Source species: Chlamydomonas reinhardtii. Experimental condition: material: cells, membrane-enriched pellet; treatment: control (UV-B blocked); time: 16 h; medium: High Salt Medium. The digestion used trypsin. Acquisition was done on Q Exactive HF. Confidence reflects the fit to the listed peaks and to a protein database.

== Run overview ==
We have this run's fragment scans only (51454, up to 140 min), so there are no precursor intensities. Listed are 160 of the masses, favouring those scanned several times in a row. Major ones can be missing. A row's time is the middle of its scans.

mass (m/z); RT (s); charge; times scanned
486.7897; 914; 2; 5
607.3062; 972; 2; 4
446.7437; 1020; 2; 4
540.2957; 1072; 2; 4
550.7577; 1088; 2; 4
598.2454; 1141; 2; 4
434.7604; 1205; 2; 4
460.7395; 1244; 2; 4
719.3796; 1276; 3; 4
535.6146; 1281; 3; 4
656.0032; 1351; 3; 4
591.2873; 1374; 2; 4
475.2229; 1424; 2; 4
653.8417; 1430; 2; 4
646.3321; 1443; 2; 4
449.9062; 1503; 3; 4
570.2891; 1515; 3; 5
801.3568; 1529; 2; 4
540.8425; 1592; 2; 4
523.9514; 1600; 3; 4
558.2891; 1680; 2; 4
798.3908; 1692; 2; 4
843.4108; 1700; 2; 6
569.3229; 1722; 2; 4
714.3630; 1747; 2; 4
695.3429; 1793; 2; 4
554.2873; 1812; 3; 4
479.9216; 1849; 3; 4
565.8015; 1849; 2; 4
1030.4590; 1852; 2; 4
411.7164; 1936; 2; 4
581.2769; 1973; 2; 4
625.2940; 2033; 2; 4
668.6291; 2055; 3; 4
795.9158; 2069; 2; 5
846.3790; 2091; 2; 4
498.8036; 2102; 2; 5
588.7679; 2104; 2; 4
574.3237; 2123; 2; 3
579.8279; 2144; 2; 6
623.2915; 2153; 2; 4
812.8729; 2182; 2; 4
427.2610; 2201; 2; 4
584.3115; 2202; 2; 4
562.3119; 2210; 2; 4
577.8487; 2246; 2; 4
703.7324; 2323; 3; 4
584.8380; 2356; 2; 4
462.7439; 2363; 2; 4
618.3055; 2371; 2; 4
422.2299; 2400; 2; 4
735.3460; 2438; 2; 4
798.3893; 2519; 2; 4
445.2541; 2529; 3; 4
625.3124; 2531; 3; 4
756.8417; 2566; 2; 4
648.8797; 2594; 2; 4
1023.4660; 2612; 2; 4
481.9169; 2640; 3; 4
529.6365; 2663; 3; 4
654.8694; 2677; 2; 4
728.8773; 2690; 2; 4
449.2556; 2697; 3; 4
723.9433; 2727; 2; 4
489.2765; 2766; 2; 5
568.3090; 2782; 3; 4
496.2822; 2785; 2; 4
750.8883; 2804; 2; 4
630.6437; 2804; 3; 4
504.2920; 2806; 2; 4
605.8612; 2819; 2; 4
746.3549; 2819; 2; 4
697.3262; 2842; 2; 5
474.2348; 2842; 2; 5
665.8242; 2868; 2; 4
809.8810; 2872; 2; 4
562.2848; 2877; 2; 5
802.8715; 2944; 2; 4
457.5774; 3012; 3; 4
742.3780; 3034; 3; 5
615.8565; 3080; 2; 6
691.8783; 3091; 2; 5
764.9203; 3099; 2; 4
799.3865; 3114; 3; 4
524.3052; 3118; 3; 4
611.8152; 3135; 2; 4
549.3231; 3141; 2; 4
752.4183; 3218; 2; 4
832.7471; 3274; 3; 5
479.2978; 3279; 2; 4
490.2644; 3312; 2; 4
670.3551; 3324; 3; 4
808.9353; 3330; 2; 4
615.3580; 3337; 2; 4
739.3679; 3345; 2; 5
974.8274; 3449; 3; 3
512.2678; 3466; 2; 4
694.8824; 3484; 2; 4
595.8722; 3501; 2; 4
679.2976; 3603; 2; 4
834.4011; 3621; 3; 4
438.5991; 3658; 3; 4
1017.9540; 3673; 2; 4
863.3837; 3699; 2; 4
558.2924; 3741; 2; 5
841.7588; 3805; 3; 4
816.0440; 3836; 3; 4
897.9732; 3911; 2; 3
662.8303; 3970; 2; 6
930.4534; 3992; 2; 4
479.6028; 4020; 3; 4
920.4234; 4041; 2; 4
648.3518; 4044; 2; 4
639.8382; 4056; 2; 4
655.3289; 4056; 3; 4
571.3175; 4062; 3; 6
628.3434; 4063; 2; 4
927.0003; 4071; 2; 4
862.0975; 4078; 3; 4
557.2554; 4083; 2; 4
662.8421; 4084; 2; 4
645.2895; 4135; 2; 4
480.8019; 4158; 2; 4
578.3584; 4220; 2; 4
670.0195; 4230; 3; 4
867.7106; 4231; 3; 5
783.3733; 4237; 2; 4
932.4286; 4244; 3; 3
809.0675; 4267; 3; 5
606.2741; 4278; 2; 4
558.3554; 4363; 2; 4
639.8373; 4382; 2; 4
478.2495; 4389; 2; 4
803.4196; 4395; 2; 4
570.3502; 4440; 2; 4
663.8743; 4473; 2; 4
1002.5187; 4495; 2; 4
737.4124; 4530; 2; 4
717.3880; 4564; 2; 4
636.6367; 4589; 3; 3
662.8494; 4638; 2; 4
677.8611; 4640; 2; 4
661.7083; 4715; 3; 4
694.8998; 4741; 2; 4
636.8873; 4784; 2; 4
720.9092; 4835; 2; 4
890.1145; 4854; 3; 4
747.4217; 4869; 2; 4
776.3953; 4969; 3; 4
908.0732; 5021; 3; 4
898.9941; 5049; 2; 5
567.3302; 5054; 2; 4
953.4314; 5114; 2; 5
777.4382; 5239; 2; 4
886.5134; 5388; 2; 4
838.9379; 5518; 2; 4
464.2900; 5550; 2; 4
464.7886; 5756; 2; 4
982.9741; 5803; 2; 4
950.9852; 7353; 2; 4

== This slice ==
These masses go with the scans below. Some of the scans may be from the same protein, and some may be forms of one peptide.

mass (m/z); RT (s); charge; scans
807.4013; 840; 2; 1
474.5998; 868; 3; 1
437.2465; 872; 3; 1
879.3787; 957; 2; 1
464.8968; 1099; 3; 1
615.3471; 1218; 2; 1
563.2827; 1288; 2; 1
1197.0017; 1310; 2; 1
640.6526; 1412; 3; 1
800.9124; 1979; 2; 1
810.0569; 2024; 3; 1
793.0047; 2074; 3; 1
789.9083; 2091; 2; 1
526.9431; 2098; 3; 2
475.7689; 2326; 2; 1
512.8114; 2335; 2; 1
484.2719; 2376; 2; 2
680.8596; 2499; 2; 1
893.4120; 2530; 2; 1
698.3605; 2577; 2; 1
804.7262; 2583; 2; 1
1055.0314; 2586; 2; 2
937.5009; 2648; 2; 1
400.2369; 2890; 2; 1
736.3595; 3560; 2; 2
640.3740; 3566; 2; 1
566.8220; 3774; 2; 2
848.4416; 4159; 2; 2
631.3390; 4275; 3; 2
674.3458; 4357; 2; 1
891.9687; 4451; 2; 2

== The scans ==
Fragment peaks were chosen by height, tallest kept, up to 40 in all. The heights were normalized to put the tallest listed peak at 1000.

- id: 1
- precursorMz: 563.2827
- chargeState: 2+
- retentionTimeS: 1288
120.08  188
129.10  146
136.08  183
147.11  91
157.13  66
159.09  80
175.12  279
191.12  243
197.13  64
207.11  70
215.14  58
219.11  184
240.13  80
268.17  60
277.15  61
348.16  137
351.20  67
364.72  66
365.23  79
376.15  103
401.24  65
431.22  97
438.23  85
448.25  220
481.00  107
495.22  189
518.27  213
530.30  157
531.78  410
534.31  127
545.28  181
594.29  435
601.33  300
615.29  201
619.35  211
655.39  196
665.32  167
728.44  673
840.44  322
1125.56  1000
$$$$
Ranking: {"AFEIAVSNM(+15.99)K": 0.99}
Peaks accounted for:
* 1125.56 = parent
* 594.29 = y5
* 191.12 = a2
* 495.22 = y4
* 120.08 = immonium F
* 219.11 = b2
* 665.32 = y6
* 129.10 = y1-H2O
* 348.16 = b3
* 431.22 = y4-CH4SO
* 147.11 = y1

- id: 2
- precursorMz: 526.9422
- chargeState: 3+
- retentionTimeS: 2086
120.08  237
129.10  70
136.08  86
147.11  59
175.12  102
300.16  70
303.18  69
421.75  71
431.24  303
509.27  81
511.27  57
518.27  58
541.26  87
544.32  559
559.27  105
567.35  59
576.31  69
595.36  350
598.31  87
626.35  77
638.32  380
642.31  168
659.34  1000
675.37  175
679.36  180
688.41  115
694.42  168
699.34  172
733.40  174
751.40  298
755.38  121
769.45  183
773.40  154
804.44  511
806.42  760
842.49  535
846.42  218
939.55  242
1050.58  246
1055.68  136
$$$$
Ranking: {"SEDKVTLFDIQQR": 0.99}
Peaks accounted for:
* 659.34 = y5
* 806.42 = y6
* 544.32 = y4
* 431.24 = y3
* 120.08 = immonium F
* 642.31 = b6-H2O
* 773.40 = b7
* 755.38 = b7-H2O
* 559.27 = b5
* 175.12 = y1
* 541.26 = b5-H2O
* 303.18 = y2

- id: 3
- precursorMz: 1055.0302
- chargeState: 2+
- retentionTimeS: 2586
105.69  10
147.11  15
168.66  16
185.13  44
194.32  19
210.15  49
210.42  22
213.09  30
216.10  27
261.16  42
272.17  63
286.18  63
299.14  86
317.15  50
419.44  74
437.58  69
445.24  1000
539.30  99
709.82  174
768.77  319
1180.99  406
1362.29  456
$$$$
Ranking: {"LATSQPDLSM(+15.99)ATGYVIPSNK": 0.90}
Peaks accounted for:
* 445.24 = y4
* 299.14 = internal PSN
* 286.18 = b3
* 317.15 = internal TSQ
* 185.13 = b2
* 261.16 = y2
* 147.11 = y1

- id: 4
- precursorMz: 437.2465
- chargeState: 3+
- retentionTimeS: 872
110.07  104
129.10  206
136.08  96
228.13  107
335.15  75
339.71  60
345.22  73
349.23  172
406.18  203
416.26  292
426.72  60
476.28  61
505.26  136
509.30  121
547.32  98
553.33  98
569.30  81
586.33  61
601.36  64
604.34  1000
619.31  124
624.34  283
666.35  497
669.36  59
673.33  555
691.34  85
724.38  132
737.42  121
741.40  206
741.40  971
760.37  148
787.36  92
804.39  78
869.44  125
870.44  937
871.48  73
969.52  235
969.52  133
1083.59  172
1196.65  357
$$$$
Ranking: {"LGGLVEHGATISR": 0.99}
Peaks accounted for:
* 604.34 = y6
* 741.40 = y7
* 870.44 = y8
* 1196.65 = y12
* 969.52 = y9
* 724.38 = y7-NH3
* 228.13 = b3
* 110.07 = immonium H
* 547.32 = y5
* 476.28 = y4
* 586.33 = y6-H2O
* 426.72 = y8-H2O++

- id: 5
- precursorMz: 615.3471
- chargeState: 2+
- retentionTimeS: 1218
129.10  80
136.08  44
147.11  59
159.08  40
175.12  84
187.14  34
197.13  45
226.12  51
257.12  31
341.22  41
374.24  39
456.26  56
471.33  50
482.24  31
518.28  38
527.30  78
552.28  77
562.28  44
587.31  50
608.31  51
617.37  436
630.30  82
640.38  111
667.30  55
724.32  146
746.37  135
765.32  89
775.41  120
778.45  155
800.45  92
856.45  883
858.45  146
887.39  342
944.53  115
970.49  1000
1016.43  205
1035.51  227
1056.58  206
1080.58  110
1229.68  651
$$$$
Ranking: {"ARLDALTDNIK": 0.99}
Peaks accounted for:
* 970.49 = b9
* 856.45 = b8
* 1229.68 = parent
* 640.38 = b6
* 129.10 = y1-H2O
* 527.30 = b5
* 147.11 = y1
* 456.26 = b4
* 374.24 = y3
Another precursor seems to contribute: LTEYGDEFTR [z=2] - y1 175.12, y4 552.28, y5 667.30, y6 724.32, y7 887.39, y8 1016.43

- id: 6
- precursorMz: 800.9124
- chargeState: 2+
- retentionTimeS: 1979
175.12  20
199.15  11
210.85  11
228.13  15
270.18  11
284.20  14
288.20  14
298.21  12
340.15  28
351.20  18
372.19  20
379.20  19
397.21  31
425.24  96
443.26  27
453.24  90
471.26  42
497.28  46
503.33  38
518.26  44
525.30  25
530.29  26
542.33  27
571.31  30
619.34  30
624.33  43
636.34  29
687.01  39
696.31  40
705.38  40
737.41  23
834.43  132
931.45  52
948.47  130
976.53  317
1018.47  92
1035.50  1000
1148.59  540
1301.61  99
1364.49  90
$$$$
Ranking: {"(-17.03)-QDLIISNSEDKSIR": 0.99}
Peaks accounted for:
* 1035.50 = y9
* 1148.59 = y10
* 834.43 = y7
* 948.47 = y8
* 425.24 = a4
* 1018.47 = y9-NH3
* 453.24 = b4
* 931.45 = y8-NH3
* 518.26 = y9++
* 503.33 = y4
* 340.15 = b3
* 175.12 = y1
* 288.20 = y2

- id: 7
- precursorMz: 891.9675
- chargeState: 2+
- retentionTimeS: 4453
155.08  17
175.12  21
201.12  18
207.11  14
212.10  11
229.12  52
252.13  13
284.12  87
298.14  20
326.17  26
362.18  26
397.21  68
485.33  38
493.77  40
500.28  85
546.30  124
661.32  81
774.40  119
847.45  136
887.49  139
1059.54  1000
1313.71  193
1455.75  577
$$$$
Ranking: {"VEVPGELPDLAYPLDR": 0.90}
Peaks accounted for:
* 1059.54 = y9
* 1455.75 = y13
* 284.12 = internal PGE
* 500.28 = y4
* 397.21 = internal PGEL
* 229.12 = b2
* 326.17 = internal EVP
* 175.12 = y1
* 201.12 = a2
* 155.08 = internal PG

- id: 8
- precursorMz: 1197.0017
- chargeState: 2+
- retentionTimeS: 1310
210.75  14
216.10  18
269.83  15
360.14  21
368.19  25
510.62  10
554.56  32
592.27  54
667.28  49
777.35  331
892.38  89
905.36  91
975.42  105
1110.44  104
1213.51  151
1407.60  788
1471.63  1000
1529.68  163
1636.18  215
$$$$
Ranking: {"GINTEEDYPYTAM(+15.99)DGQC(+57.02)DVAK": 0.90}
Peaks accounted for:
* 1471.63 = y13
* 777.35 = y7
* 975.42 = y9-CH4SO
* 1110.44 = y10
* 905.36 = b8-NH3
* 892.38 = y8
* 592.27 = y5
* 368.19 = b4-H2O
* 216.10 = internal NT

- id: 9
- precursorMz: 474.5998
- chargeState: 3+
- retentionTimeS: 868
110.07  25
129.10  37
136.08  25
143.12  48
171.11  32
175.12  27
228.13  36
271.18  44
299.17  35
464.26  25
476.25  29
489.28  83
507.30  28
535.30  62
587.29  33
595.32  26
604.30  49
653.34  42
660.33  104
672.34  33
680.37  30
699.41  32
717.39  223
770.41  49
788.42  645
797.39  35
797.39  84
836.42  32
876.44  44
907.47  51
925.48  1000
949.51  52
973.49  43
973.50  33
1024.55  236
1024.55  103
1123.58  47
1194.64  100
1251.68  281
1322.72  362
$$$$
Ranking: {"VAGGIVHALDREGK": 0.99}
Peaks accounted for:
* 925.48 = y8
* 788.42 = y7
* 1322.72 = y13
* 1251.68 = y12
* 717.39 = y6
* 1024.55 = y9
* 489.28 = y4
* 907.47 = y8-H2O
* 604.30 = y5
* 143.12 = a2
* 129.10 = y1-H2O
* 228.13 = b3
* 299.17 = internal AGGI
* 171.11 = b2
* 110.07 = immonium H

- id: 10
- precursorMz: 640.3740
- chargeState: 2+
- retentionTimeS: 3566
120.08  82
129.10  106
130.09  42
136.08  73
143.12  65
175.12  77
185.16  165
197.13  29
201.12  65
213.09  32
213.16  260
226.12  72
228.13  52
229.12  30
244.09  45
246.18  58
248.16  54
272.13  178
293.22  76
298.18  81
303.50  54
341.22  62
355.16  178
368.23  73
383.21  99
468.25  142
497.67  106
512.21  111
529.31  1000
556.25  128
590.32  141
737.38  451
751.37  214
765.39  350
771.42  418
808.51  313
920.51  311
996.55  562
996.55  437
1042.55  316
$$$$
Ranking: {"VLAPQELPWVK": 0.99}
Peaks accounted for:
* 529.31 = y4
* 996.55 = y8
* 213.16 = b2
* 355.16 = internal PQE
* 185.16 = a2
* 468.25 = internal PQEL
* 129.10 = y1-H2O
* 383.21 = internal PWV
* 246.18 = y2
* 130.09 = y1-NH3

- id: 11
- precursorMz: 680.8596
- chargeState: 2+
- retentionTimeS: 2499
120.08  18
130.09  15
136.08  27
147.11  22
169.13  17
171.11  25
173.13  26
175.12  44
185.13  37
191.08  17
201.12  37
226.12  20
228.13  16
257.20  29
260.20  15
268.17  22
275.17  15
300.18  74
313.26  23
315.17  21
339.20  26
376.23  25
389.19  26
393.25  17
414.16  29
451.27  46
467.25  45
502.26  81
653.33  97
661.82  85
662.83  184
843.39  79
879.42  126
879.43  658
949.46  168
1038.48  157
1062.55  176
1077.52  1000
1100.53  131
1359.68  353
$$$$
Ranking: {"LAVPTPESDYLR": 0.99}
Peaks accounted for:
* 1077.52 = y9
* 879.42 = y7
* 653.33 = y5
* 451.27 = y3
* 175.12 = y1
* 185.13 = b2
* 136.08 = immonium Y
* 268.17 = internal AVP

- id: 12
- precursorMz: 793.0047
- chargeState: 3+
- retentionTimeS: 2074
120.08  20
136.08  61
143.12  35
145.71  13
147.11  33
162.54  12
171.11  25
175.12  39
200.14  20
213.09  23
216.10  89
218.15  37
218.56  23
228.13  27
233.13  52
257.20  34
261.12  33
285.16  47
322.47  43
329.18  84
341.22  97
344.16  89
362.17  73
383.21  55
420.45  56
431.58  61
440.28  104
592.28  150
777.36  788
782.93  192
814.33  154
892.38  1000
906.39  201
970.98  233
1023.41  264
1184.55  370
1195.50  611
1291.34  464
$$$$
Compared with scan 8, this peptide measures about 16.00 Da lighter. Recurring here: that scan's y5, y7 and y8.
Ranking: {"GINTEEDYPYTAMDGQC(+57.02)DVAK": 0.90}
Peaks accounted for:
* 892.38 = y8
* 777.36 = y7
* 1195.50 = y11
* 1023.41 = y9
* 592.28 = y5
* 216.10 = internal NT
* 344.16 = internal PYT-H2O
* 329.18 = internal INT
* 362.17 = internal PYT
* 136.08 = immonium Y
* 233.13 = internal YP-CO
* 285.16 = b3
* 218.15 = y2
* 143.12 = a2
* 261.12 = internal YP
* 147.11 = y1
* 228.13 = internal IN
* 171.11 = b2
* 200.14 = y2-H2O

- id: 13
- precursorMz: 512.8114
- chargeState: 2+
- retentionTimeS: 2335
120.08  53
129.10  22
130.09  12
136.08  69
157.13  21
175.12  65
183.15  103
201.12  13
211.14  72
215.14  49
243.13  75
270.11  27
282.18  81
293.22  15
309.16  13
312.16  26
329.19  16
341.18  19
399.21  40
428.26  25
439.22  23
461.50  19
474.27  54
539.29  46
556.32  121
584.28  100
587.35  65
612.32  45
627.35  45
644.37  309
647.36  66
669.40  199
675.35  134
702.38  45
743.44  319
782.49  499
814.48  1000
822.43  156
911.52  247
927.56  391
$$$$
Ranking: {"IELLQVGPR": 0.99}
Peaks accounted for:
* 782.49 = y7
* 911.52 = y8
* 669.40 = y6
* 556.32 = y5
* 243.13 = b2
* 175.12 = y1
* 215.14 = a2
* 539.29 = y5-NH3
* 312.16 = y3-NH3
* 428.26 = y4
* 329.19 = y3

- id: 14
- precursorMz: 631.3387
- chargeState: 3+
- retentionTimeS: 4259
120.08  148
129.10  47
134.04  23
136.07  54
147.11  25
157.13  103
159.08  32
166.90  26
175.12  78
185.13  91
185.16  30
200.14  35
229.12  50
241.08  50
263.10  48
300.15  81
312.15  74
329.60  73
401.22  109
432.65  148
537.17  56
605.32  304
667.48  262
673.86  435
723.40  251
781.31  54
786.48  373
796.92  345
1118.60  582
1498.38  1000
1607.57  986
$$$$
Ranking: {"ALDFVLDNTTLRPFNR": 0.90}
Peaks accounted for:
* 1118.60 = y9
* 673.86 = y11++
* 796.92 = y13++
* 723.40 = y12++
* 120.08 = immonium F
* 157.13 = a2
* 185.13 = b2
* 300.15 = b3
* 175.12 = y1

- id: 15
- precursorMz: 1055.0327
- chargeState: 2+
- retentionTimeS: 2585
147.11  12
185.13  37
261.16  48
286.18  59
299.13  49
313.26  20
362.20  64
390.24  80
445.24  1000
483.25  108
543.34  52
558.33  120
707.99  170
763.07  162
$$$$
The same precursor as scan 3 and at about the same time. The peaks in common include scan 3's b2, b3, y1, y2 and y4.
Ranking: {"LATSQPDLSM(+15.99)ATGYVIPSNK": 0.90}
Peaks accounted for:
* 445.24 = y4
* 558.33 = y5
* 483.25 = b5-H2O
* 286.18 = b3
* 299.13 = internal PSN
* 261.16 = y2
* 185.13 = b2
* 147.11 = y1

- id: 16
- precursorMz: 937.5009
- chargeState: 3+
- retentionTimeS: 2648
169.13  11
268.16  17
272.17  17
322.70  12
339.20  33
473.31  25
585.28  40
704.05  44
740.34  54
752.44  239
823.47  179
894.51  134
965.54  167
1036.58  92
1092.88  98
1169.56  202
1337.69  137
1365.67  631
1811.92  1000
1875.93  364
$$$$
Ranking: {"NSTPSRDTAPAAPVPVAAAAAAAPAAAAVPR": 0.90}
Peaks accounted for:
* 1365.67 = b14
* 752.44 = y8
* 1169.56 = b12
* 823.47 = y9
* 965.54 = y11
* 894.51 = y10
* 1036.58 = y12
* 740.34 = b7-H2O
* 585.28 = b12++
* 339.20 = internal AAPV
* 272.17 = y2
* 268.16 = internal APV

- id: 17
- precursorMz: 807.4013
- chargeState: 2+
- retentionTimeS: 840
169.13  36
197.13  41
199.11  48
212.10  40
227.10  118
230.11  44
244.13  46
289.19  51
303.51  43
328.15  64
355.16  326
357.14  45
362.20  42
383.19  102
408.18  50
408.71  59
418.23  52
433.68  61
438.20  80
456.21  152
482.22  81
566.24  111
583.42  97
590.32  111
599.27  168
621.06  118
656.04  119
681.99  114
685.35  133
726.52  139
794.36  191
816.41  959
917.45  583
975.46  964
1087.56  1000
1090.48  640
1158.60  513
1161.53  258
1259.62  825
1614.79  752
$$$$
Ranking: {"PEQTAGITPETAEAAK": 0.99}
Peaks accounted for:
* 1087.56 = y11
* 816.41 = y8
* 917.45 = y9
* 1158.60 = y12
* 355.16 = b3
* 599.27 = internal PETAEA
* 456.21 = b4
* 685.35 = y14-H2O++
* 227.10 = b2
* 590.32 = y6
* 438.20 = b4-H2O
* 408.71 = y8++
* 418.23 = y4
* 289.19 = y3
* 199.11 = a2
* 230.11 = internal QT
* 212.10 = internal QT-H2O

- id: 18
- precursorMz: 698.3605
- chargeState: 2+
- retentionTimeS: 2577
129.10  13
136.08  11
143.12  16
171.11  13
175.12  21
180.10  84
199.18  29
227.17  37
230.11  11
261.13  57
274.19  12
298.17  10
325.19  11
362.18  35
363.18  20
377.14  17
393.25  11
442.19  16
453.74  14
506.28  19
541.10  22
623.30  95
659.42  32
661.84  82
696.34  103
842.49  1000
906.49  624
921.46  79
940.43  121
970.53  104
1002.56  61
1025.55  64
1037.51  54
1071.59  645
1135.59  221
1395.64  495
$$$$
Ranking: {"IM(+15.99)TQPINLM(+15.99)FR": 0.99}
Peaks accounted for:
* 842.49 = y7-CH4SO
* 1071.59 = y9-CH4SO
* 906.49 = y7
* 1135.59 = y9
* 696.34 = y5
* 261.13 = b2
* 362.18 = b3
* 175.12 = y1
* 453.74 = y7++
* 325.19 = internal PIN
* 298.17 = b3-CH4SO

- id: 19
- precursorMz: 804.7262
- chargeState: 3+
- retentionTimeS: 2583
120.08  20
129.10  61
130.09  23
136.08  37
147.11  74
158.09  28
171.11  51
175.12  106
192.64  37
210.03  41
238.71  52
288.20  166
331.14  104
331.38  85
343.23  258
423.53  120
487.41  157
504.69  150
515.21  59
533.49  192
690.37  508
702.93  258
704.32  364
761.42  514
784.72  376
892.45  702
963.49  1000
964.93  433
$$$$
Ranking: {"LKM(+15.99)GSTDAEGLC(+57.02)GIAMAPSYPVK": 0.90}
Peaks accounted for:
* 963.49 = y9
* 892.45 = y8
* 761.42 = y7
* 690.37 = y6
* 343.23 = y3
* 331.14 = internal GLC(+57.02)
* 147.11 = y1
* 129.10 = y1-H2O
* 171.11 = internal GL
* 136.08 = immonium Y
* 130.09 = y1-NH3

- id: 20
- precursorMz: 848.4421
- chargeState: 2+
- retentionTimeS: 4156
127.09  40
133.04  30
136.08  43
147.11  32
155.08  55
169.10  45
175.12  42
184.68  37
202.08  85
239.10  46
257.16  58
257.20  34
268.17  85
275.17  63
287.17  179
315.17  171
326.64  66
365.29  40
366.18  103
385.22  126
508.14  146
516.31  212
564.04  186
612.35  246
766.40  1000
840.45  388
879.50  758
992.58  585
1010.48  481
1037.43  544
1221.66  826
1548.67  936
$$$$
Ranking: {"SGGLC(+57.02)GTAIISYLQQK": 0.99}
Peaks accounted for:
* 766.40 = y6
* 879.50 = y7
* 992.58 = y8
* 516.31 = y4
* 287.17 = a4
* 315.17 = b4
* 385.22 = y3-H2O
* 202.08 = b3
* 275.17 = y2
* 257.16 = y2-H2O
* 136.08 = immonium Y
* 147.11 = y1
* 133.04 = immonium C(cam)

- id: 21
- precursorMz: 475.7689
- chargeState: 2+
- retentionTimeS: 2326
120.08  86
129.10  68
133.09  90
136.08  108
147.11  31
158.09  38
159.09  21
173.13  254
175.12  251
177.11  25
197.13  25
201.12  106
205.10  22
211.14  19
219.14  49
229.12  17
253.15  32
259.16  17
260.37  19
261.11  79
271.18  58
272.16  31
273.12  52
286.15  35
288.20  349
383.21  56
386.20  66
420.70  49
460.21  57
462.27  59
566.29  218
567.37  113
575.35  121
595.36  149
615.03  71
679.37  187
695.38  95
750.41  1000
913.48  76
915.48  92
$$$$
Ranking: {"SIALYDLR": 0.99}
Peaks accounted for:
* 750.41 = y6
* 288.20 = y2
* 173.13 = a2
* 175.12 = y1
* 566.29 = y4
* 679.37 = y5
* 136.08 = immonium Y
* 201.12 = b2
* 386.20 = y3-NH3
* 271.18 = y2-NH3
* 158.09 = y1-NH3
* 272.16 = b3
* 229.12 = internal DL

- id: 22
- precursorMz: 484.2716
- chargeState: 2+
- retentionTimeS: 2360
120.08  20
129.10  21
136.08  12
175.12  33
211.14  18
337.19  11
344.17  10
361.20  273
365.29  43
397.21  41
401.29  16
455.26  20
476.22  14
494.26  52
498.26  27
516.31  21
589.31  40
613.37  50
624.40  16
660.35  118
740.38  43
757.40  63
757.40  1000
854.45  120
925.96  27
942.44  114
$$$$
Ranking: {"LPPAIDWR": 0.99}
Peaks accounted for:
* 757.40 = y6
* 361.20 = y2
* 854.45 = y7
* 660.35 = y5
* 494.26 = internal PPAID
* 740.38 = y6-NH3
* 397.21 = internal PAID
* 589.31 = y4
* 175.12 = y1
* 211.14 = b2
* 476.22 = y3
* 344.17 = y2-NH3

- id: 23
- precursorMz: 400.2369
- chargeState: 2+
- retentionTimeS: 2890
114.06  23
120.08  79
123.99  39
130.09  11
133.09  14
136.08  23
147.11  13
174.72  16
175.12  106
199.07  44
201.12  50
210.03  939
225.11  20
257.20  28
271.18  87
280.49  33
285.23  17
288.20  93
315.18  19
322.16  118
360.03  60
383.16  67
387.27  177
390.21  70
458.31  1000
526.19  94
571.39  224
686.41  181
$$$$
Ranking: {"(+42.01)-ADLAVLR": 0.99}
Peaks accounted for:
* 458.31 = y4
* 571.39 = y5
* 686.41 = y6
* 387.27 = y3
* 175.12 = y1
* 288.20 = y2
* 271.18 = y2-NH3
* 114.06 = b1

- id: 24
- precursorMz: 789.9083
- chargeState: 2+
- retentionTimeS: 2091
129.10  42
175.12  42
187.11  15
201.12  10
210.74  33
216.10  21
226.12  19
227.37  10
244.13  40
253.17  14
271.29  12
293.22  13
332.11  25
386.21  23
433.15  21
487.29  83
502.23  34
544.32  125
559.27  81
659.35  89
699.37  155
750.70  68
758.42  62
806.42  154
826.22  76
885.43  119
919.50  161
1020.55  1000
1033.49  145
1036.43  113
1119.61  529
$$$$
Same neutral mass as scan 2, at another charge and at about the same time. The peaks in common include that scan's b5, y1, y4, y5 and y6.
Ranking: {"SEDKVTLFDIQQR": 0.99}
Peaks accounted for:
* 1020.55 = y8
* 1119.61 = y9
* 919.50 = y7
* 806.42 = y6
* 544.32 = y4
* 659.35 = y5
* 559.27 = b5
* 175.12 = y1
* 244.13 = internal DK
* 332.11 = b3
* 201.12 = internal VT

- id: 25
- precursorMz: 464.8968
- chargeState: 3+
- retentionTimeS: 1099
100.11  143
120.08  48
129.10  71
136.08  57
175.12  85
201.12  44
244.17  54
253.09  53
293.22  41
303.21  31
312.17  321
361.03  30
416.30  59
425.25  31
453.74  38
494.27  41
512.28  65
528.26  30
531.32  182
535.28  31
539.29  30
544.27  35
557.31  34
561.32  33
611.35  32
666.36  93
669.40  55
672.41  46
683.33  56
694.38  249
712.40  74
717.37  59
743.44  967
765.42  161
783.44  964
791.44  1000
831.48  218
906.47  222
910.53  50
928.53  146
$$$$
Ranking: {"GDGSGLDPYDLKR": 0.99}
Peaks accounted for:
* 791.44 = y6
* 694.38 = y5
* 906.47 = y7
* 531.32 = y4
* 175.12 = y1
* 416.30 = y3
* 136.08 = immonium Y
* 453.74 = y7++
* 303.21 = y2

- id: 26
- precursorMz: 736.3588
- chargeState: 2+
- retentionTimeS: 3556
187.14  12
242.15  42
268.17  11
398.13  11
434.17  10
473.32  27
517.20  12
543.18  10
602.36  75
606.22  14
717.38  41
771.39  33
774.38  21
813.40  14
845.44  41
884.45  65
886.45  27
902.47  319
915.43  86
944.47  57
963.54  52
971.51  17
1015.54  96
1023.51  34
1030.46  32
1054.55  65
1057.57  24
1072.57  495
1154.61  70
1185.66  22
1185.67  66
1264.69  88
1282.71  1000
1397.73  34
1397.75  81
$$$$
Ranking: {"TIQVDPTEYMFK": 0.90}
Peaks accounted for:
* 915.43 = y7
* 884.45 = b8
* 1030.46 = y8
* 187.14 = a2

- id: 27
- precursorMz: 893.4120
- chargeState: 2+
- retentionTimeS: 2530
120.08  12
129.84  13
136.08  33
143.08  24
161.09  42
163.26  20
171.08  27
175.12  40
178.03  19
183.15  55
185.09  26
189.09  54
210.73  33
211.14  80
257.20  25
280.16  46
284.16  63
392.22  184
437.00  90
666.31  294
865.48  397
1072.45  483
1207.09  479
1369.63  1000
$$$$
Ranking: {"STLDPSLYNEAGFDEK": 0.90}
Peaks accounted for:
* 1369.63 = y12
* 1072.45 = y9
* 666.31 = y6
* 284.16 = b3-H2O
* 189.09 = b2
* 161.09 = a2
* 136.08 = immonium Y
* 171.08 = b2-H2O
* 185.09 = internal PS
* 120.08 = immonium F

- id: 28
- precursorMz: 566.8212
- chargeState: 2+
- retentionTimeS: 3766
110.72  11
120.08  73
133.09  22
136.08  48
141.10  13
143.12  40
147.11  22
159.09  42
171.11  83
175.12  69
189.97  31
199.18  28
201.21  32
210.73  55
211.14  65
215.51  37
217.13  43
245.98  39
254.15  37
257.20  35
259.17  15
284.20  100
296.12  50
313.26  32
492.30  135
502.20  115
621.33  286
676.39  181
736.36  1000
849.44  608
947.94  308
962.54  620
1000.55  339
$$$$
Ranking: {"VALLDEGFLR": 0.99}
Peaks accounted for:
* 736.36 = y6
* 962.54 = y8
* 849.44 = y7
* 621.33 = y5
* 492.30 = y4
* 284.20 = b3
* 171.11 = b2
* 120.08 = immonium F
* 175.12 = y1
* 143.12 = a2

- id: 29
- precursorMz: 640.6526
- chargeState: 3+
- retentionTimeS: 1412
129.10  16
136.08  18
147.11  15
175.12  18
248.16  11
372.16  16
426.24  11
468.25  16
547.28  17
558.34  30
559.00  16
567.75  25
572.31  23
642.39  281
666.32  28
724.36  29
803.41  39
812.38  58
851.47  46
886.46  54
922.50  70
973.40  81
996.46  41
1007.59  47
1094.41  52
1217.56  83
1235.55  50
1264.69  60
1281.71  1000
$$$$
Ranking: {"(+27.99)-ERPAC(+57.02)AVHANTLYYVK": 0.30}
Peaks accounted for:
* 1217.56 = b11-H2O
* 812.38 = b7
* 1235.55 = b11
* 666.32 = b12-NH3++
* 567.75 = b10++
* 572.31 = y4
* 136.08 = immonium Y
* 129.10 = y1-H2O
* 147.11 = y1

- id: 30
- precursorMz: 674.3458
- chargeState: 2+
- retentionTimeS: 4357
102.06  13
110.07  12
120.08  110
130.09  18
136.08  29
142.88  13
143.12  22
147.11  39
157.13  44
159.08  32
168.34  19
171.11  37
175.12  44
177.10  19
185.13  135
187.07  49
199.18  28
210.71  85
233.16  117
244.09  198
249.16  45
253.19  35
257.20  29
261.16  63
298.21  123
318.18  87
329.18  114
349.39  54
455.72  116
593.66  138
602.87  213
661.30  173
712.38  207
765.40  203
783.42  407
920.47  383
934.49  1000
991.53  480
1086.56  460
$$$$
Ranking: {"DAGLASMEEAILK": 0.90}
Peaks accounted for:
* 920.47 = y8
* 244.09 = b3
* 298.21 = internal AIL
* 329.18 = internal GLAS
* 187.07 = b2
* 147.11 = y1
* 159.08 = a2
* 130.09 = y1-NH3
* 102.06 = immonium E

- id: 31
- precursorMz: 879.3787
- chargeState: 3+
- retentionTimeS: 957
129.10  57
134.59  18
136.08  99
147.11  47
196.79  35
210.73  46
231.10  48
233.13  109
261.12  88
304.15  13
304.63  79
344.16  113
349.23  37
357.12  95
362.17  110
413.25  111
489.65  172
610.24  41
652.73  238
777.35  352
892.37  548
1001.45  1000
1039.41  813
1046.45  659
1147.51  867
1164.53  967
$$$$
Ranking: {"NKGINTEEDYPYTAM(+15.99)DGQC(+57.02)DVAK isolated at M+1": 0.90}
Peaks accounted for:
* 1001.45 = b9
* 1164.53 = b10
* 1147.51 = b10-NH3
* 1039.41 = y9
* 1046.45 = y10-CH4SO
* 892.37 = y8
* 777.35 = y7
* 344.16 = internal PYT-H2O
* 413.25 = b4
* 362.17 = internal PYT
* 233.13 = internal YP-CO
* 136.08 = immonium Y
* 261.12 = internal YP
* 129.10 = y1-H2O
* 231.10 = internal TE
* 147.11 = y1

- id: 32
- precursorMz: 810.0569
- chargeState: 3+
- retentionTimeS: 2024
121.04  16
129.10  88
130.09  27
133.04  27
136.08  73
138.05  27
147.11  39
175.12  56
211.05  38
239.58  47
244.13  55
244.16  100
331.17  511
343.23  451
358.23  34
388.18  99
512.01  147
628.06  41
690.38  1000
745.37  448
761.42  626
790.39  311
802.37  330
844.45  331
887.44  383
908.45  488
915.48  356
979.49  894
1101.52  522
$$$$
Compared with scan 19, this peptide measures about 15.99 Da heavier. Shared peaks include that scan's y1, y3, y6 and y7. Shifted by that mass: that scan's y8 to 908.45, y9 to 979.49.
Ranking: {"LKM(+15.99)GSTDAEGLC(+57.02)GIAM(+15.99)APSYPVK": 0.90}
Peaks accounted for:
* 690.38 = y6
* 979.49 = y9
* 761.42 = y7
* 1101.52 = b11-H2O
* 908.45 = y8
* 343.23 = y3
* 915.48 = y9-CH4SO
* 844.45 = y8-CH4SO
* 802.37 = b8-H2O
* 129.10 = y1-H2O
* 136.08 = immonium Y
* 147.11 = y1
* 130.09 = y1-NH3
* 133.04 = immonium C(cam)

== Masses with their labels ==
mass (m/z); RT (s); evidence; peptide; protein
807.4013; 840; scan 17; PEQTAGITPETAEAAK; Uncharacterized protein (A0A2K3D902)
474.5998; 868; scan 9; VAGGIVHALDREGK; Coatomer subunit alpha (A0A2K3CZA0)
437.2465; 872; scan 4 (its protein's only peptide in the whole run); LGGLVEHGATISR; glutamine--fructose-6-phosphate transaminase (isomerizing) (A0A2K3DHP2) (rests on one peptide)
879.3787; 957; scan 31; NKGINTEEDYPYTAM(+15.99)DGQC(+57.02)DVAK isolated at M+1; Uncharacterized protein (A0A2K3DFE4)
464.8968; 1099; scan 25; GDGSGLDPYDLKR; RNA cytidine acetyltransferase (A0A2K3DYI2)
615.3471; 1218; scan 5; ARLDALTDNIK; Hydroxyproline-rich cell wall protein (A0A2K3CSD6)
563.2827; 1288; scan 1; AFEIAVSNM(+15.99)K; peptidylprolyl isomerase (A0A2K3E1T2)
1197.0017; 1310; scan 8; GINTEEDYPYTAM(+15.99)DGQC(+57.02)DVAK; Uncharacterized protein (A0A2K3DFE4)
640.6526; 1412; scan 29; (+27.99)-ERPAC(+57.02)AVHANTLYYVK (only a guess); Coatomer subunit alpha (A0A2K3CZA0), if the peptide is right
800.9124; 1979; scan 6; (-17.03)-QDLIISNSEDKSIR; Coatomer subunit alpha (A0A2K3CZA0)
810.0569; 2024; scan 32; LKM(+15.99)GSTDAEGLC(+57.02)GIAM(+15.99)APSYPVK; Uncharacterized protein (A0A2K3DFE4)
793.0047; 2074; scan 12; GINTEEDYPYTAMDGQC(+57.02)DVAK; Uncharacterized protein (A0A2K3DFE4)
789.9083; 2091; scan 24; SEDKVTLFDIQQR; Coatomer subunit alpha (A0A2K3CZA0)
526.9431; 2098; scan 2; SEDKVTLFDIQQR; Coatomer subunit alpha (A0A2K3CZA0)
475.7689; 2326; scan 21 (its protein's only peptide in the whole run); SIALYDLR; DDB1- and CUL4-associated factor 13 (A0A2K3DIV8) (rests on one peptide)
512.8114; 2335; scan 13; IELLQVGPR; MIN1
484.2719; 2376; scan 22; LPPAIDWR; Uncharacterized protein (A0A2K3DFE4)
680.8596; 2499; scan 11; LAVPTPESDYLR; MIN1
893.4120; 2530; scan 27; STLDPSLYNEAGFDEK; STT7
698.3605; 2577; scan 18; IM(+15.99)TQPINLM(+15.99)FR; Small nuclear ribonucleoprotein E (A8IYZ2)
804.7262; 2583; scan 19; LKM(+15.99)GSTDAEGLC(+57.02)GIAMAPSYPVK; Uncharacterized protein (A0A2K3DFE4)
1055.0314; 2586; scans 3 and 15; LATSQPDLSM(+15.99)ATGYVIPSNK; Hydroxyproline-rich cell wall protein (A0A2K3CSD6)
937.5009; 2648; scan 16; NSTPSRDTAPAAPVPVAAAAAAAPAAAAVPR; Uncharacterized protein (A8ITH3)
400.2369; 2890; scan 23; (+42.01)-ADLAVLR; Uncharacterized protein (A8ITH3)
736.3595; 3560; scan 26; TIQVDPTEYMFK; Coatomer subunit alpha (A0A2K3CZA0)
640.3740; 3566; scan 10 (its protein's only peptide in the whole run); VLAPQELPWVK; Rhodanese domain-containing protein (A0A2K3CSR9) (rests on one peptide)
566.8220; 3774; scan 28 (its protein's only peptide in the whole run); VALLDEGFLR; Protein kinase domain-containing protein (A0A2K3DXF0) (rests on one peptide)
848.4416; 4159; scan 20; SGGLC(+57.02)GTAIISYLQQK; Coatomer subunit alpha (A0A2K3CZA0)
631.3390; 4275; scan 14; ALDFVLDNTTLRPFNR; peptidylprolyl isomerase (A0A2K3E1T2)
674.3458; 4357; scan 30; DAGLASMEEAILK; STT7
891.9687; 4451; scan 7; VEVPGELPDLAYPLDR; peptidylprolyl isomerase (A0A2K3E1T2)

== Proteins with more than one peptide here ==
- Scans 1, 7 and 14: 3 peptides of peptidylprolyl isomerase (CHLRE_02g095122v5, A0A2K3E1T2). These scans cover residues 93-102, 109-124 and 156-171 of its 186 residues.
- Scans 2, 6, 9, 20, 24 and 26: 5 peptides of Coatomer subunit alpha (CHLRE_13g565850v5, A0A2K3CZA0). These scans cover residues 261-274, 471-483, 576-589, 592-603 and 620-635 of its 1245 residues. Scan 29 may belong here too.
- Scans 3, 5 and 15: 2 peptides of Hydroxyproline-rich cell wall protein (CHLRE_16g693601v5, A0A2K3CSD6). These scans cover residues 39-49 and 59-78 of its 393 residues.
- Scans 8, 12, 19, 22, 31 and 32: 4 peptides of Uncharacterized protein (CHLRE_09g407700v5, A0A2K3DFE4). These scans cover residues 134-141, 212-234 and 332-354 of its 501 residues.
- Scans 11 and 13: 2 peptides of Mini-eyespot (MIN1, Q6SR86). These scans cover residues 55-75 of its 322 residues.
- Scans 16 and 23: 2 peptides of Uncharacterized protein (CHLRE_07g339050v5, A8ITH3). These scans cover residues 2-8 and 105-135 of its 312 residues.
- Scans 27 and 30: 2 peptides of Serine/threonine-protein kinase stt7, chloroplastic (STT7, Q84V18). These scans cover residues 80-95 and 528-540 of its 754 residues.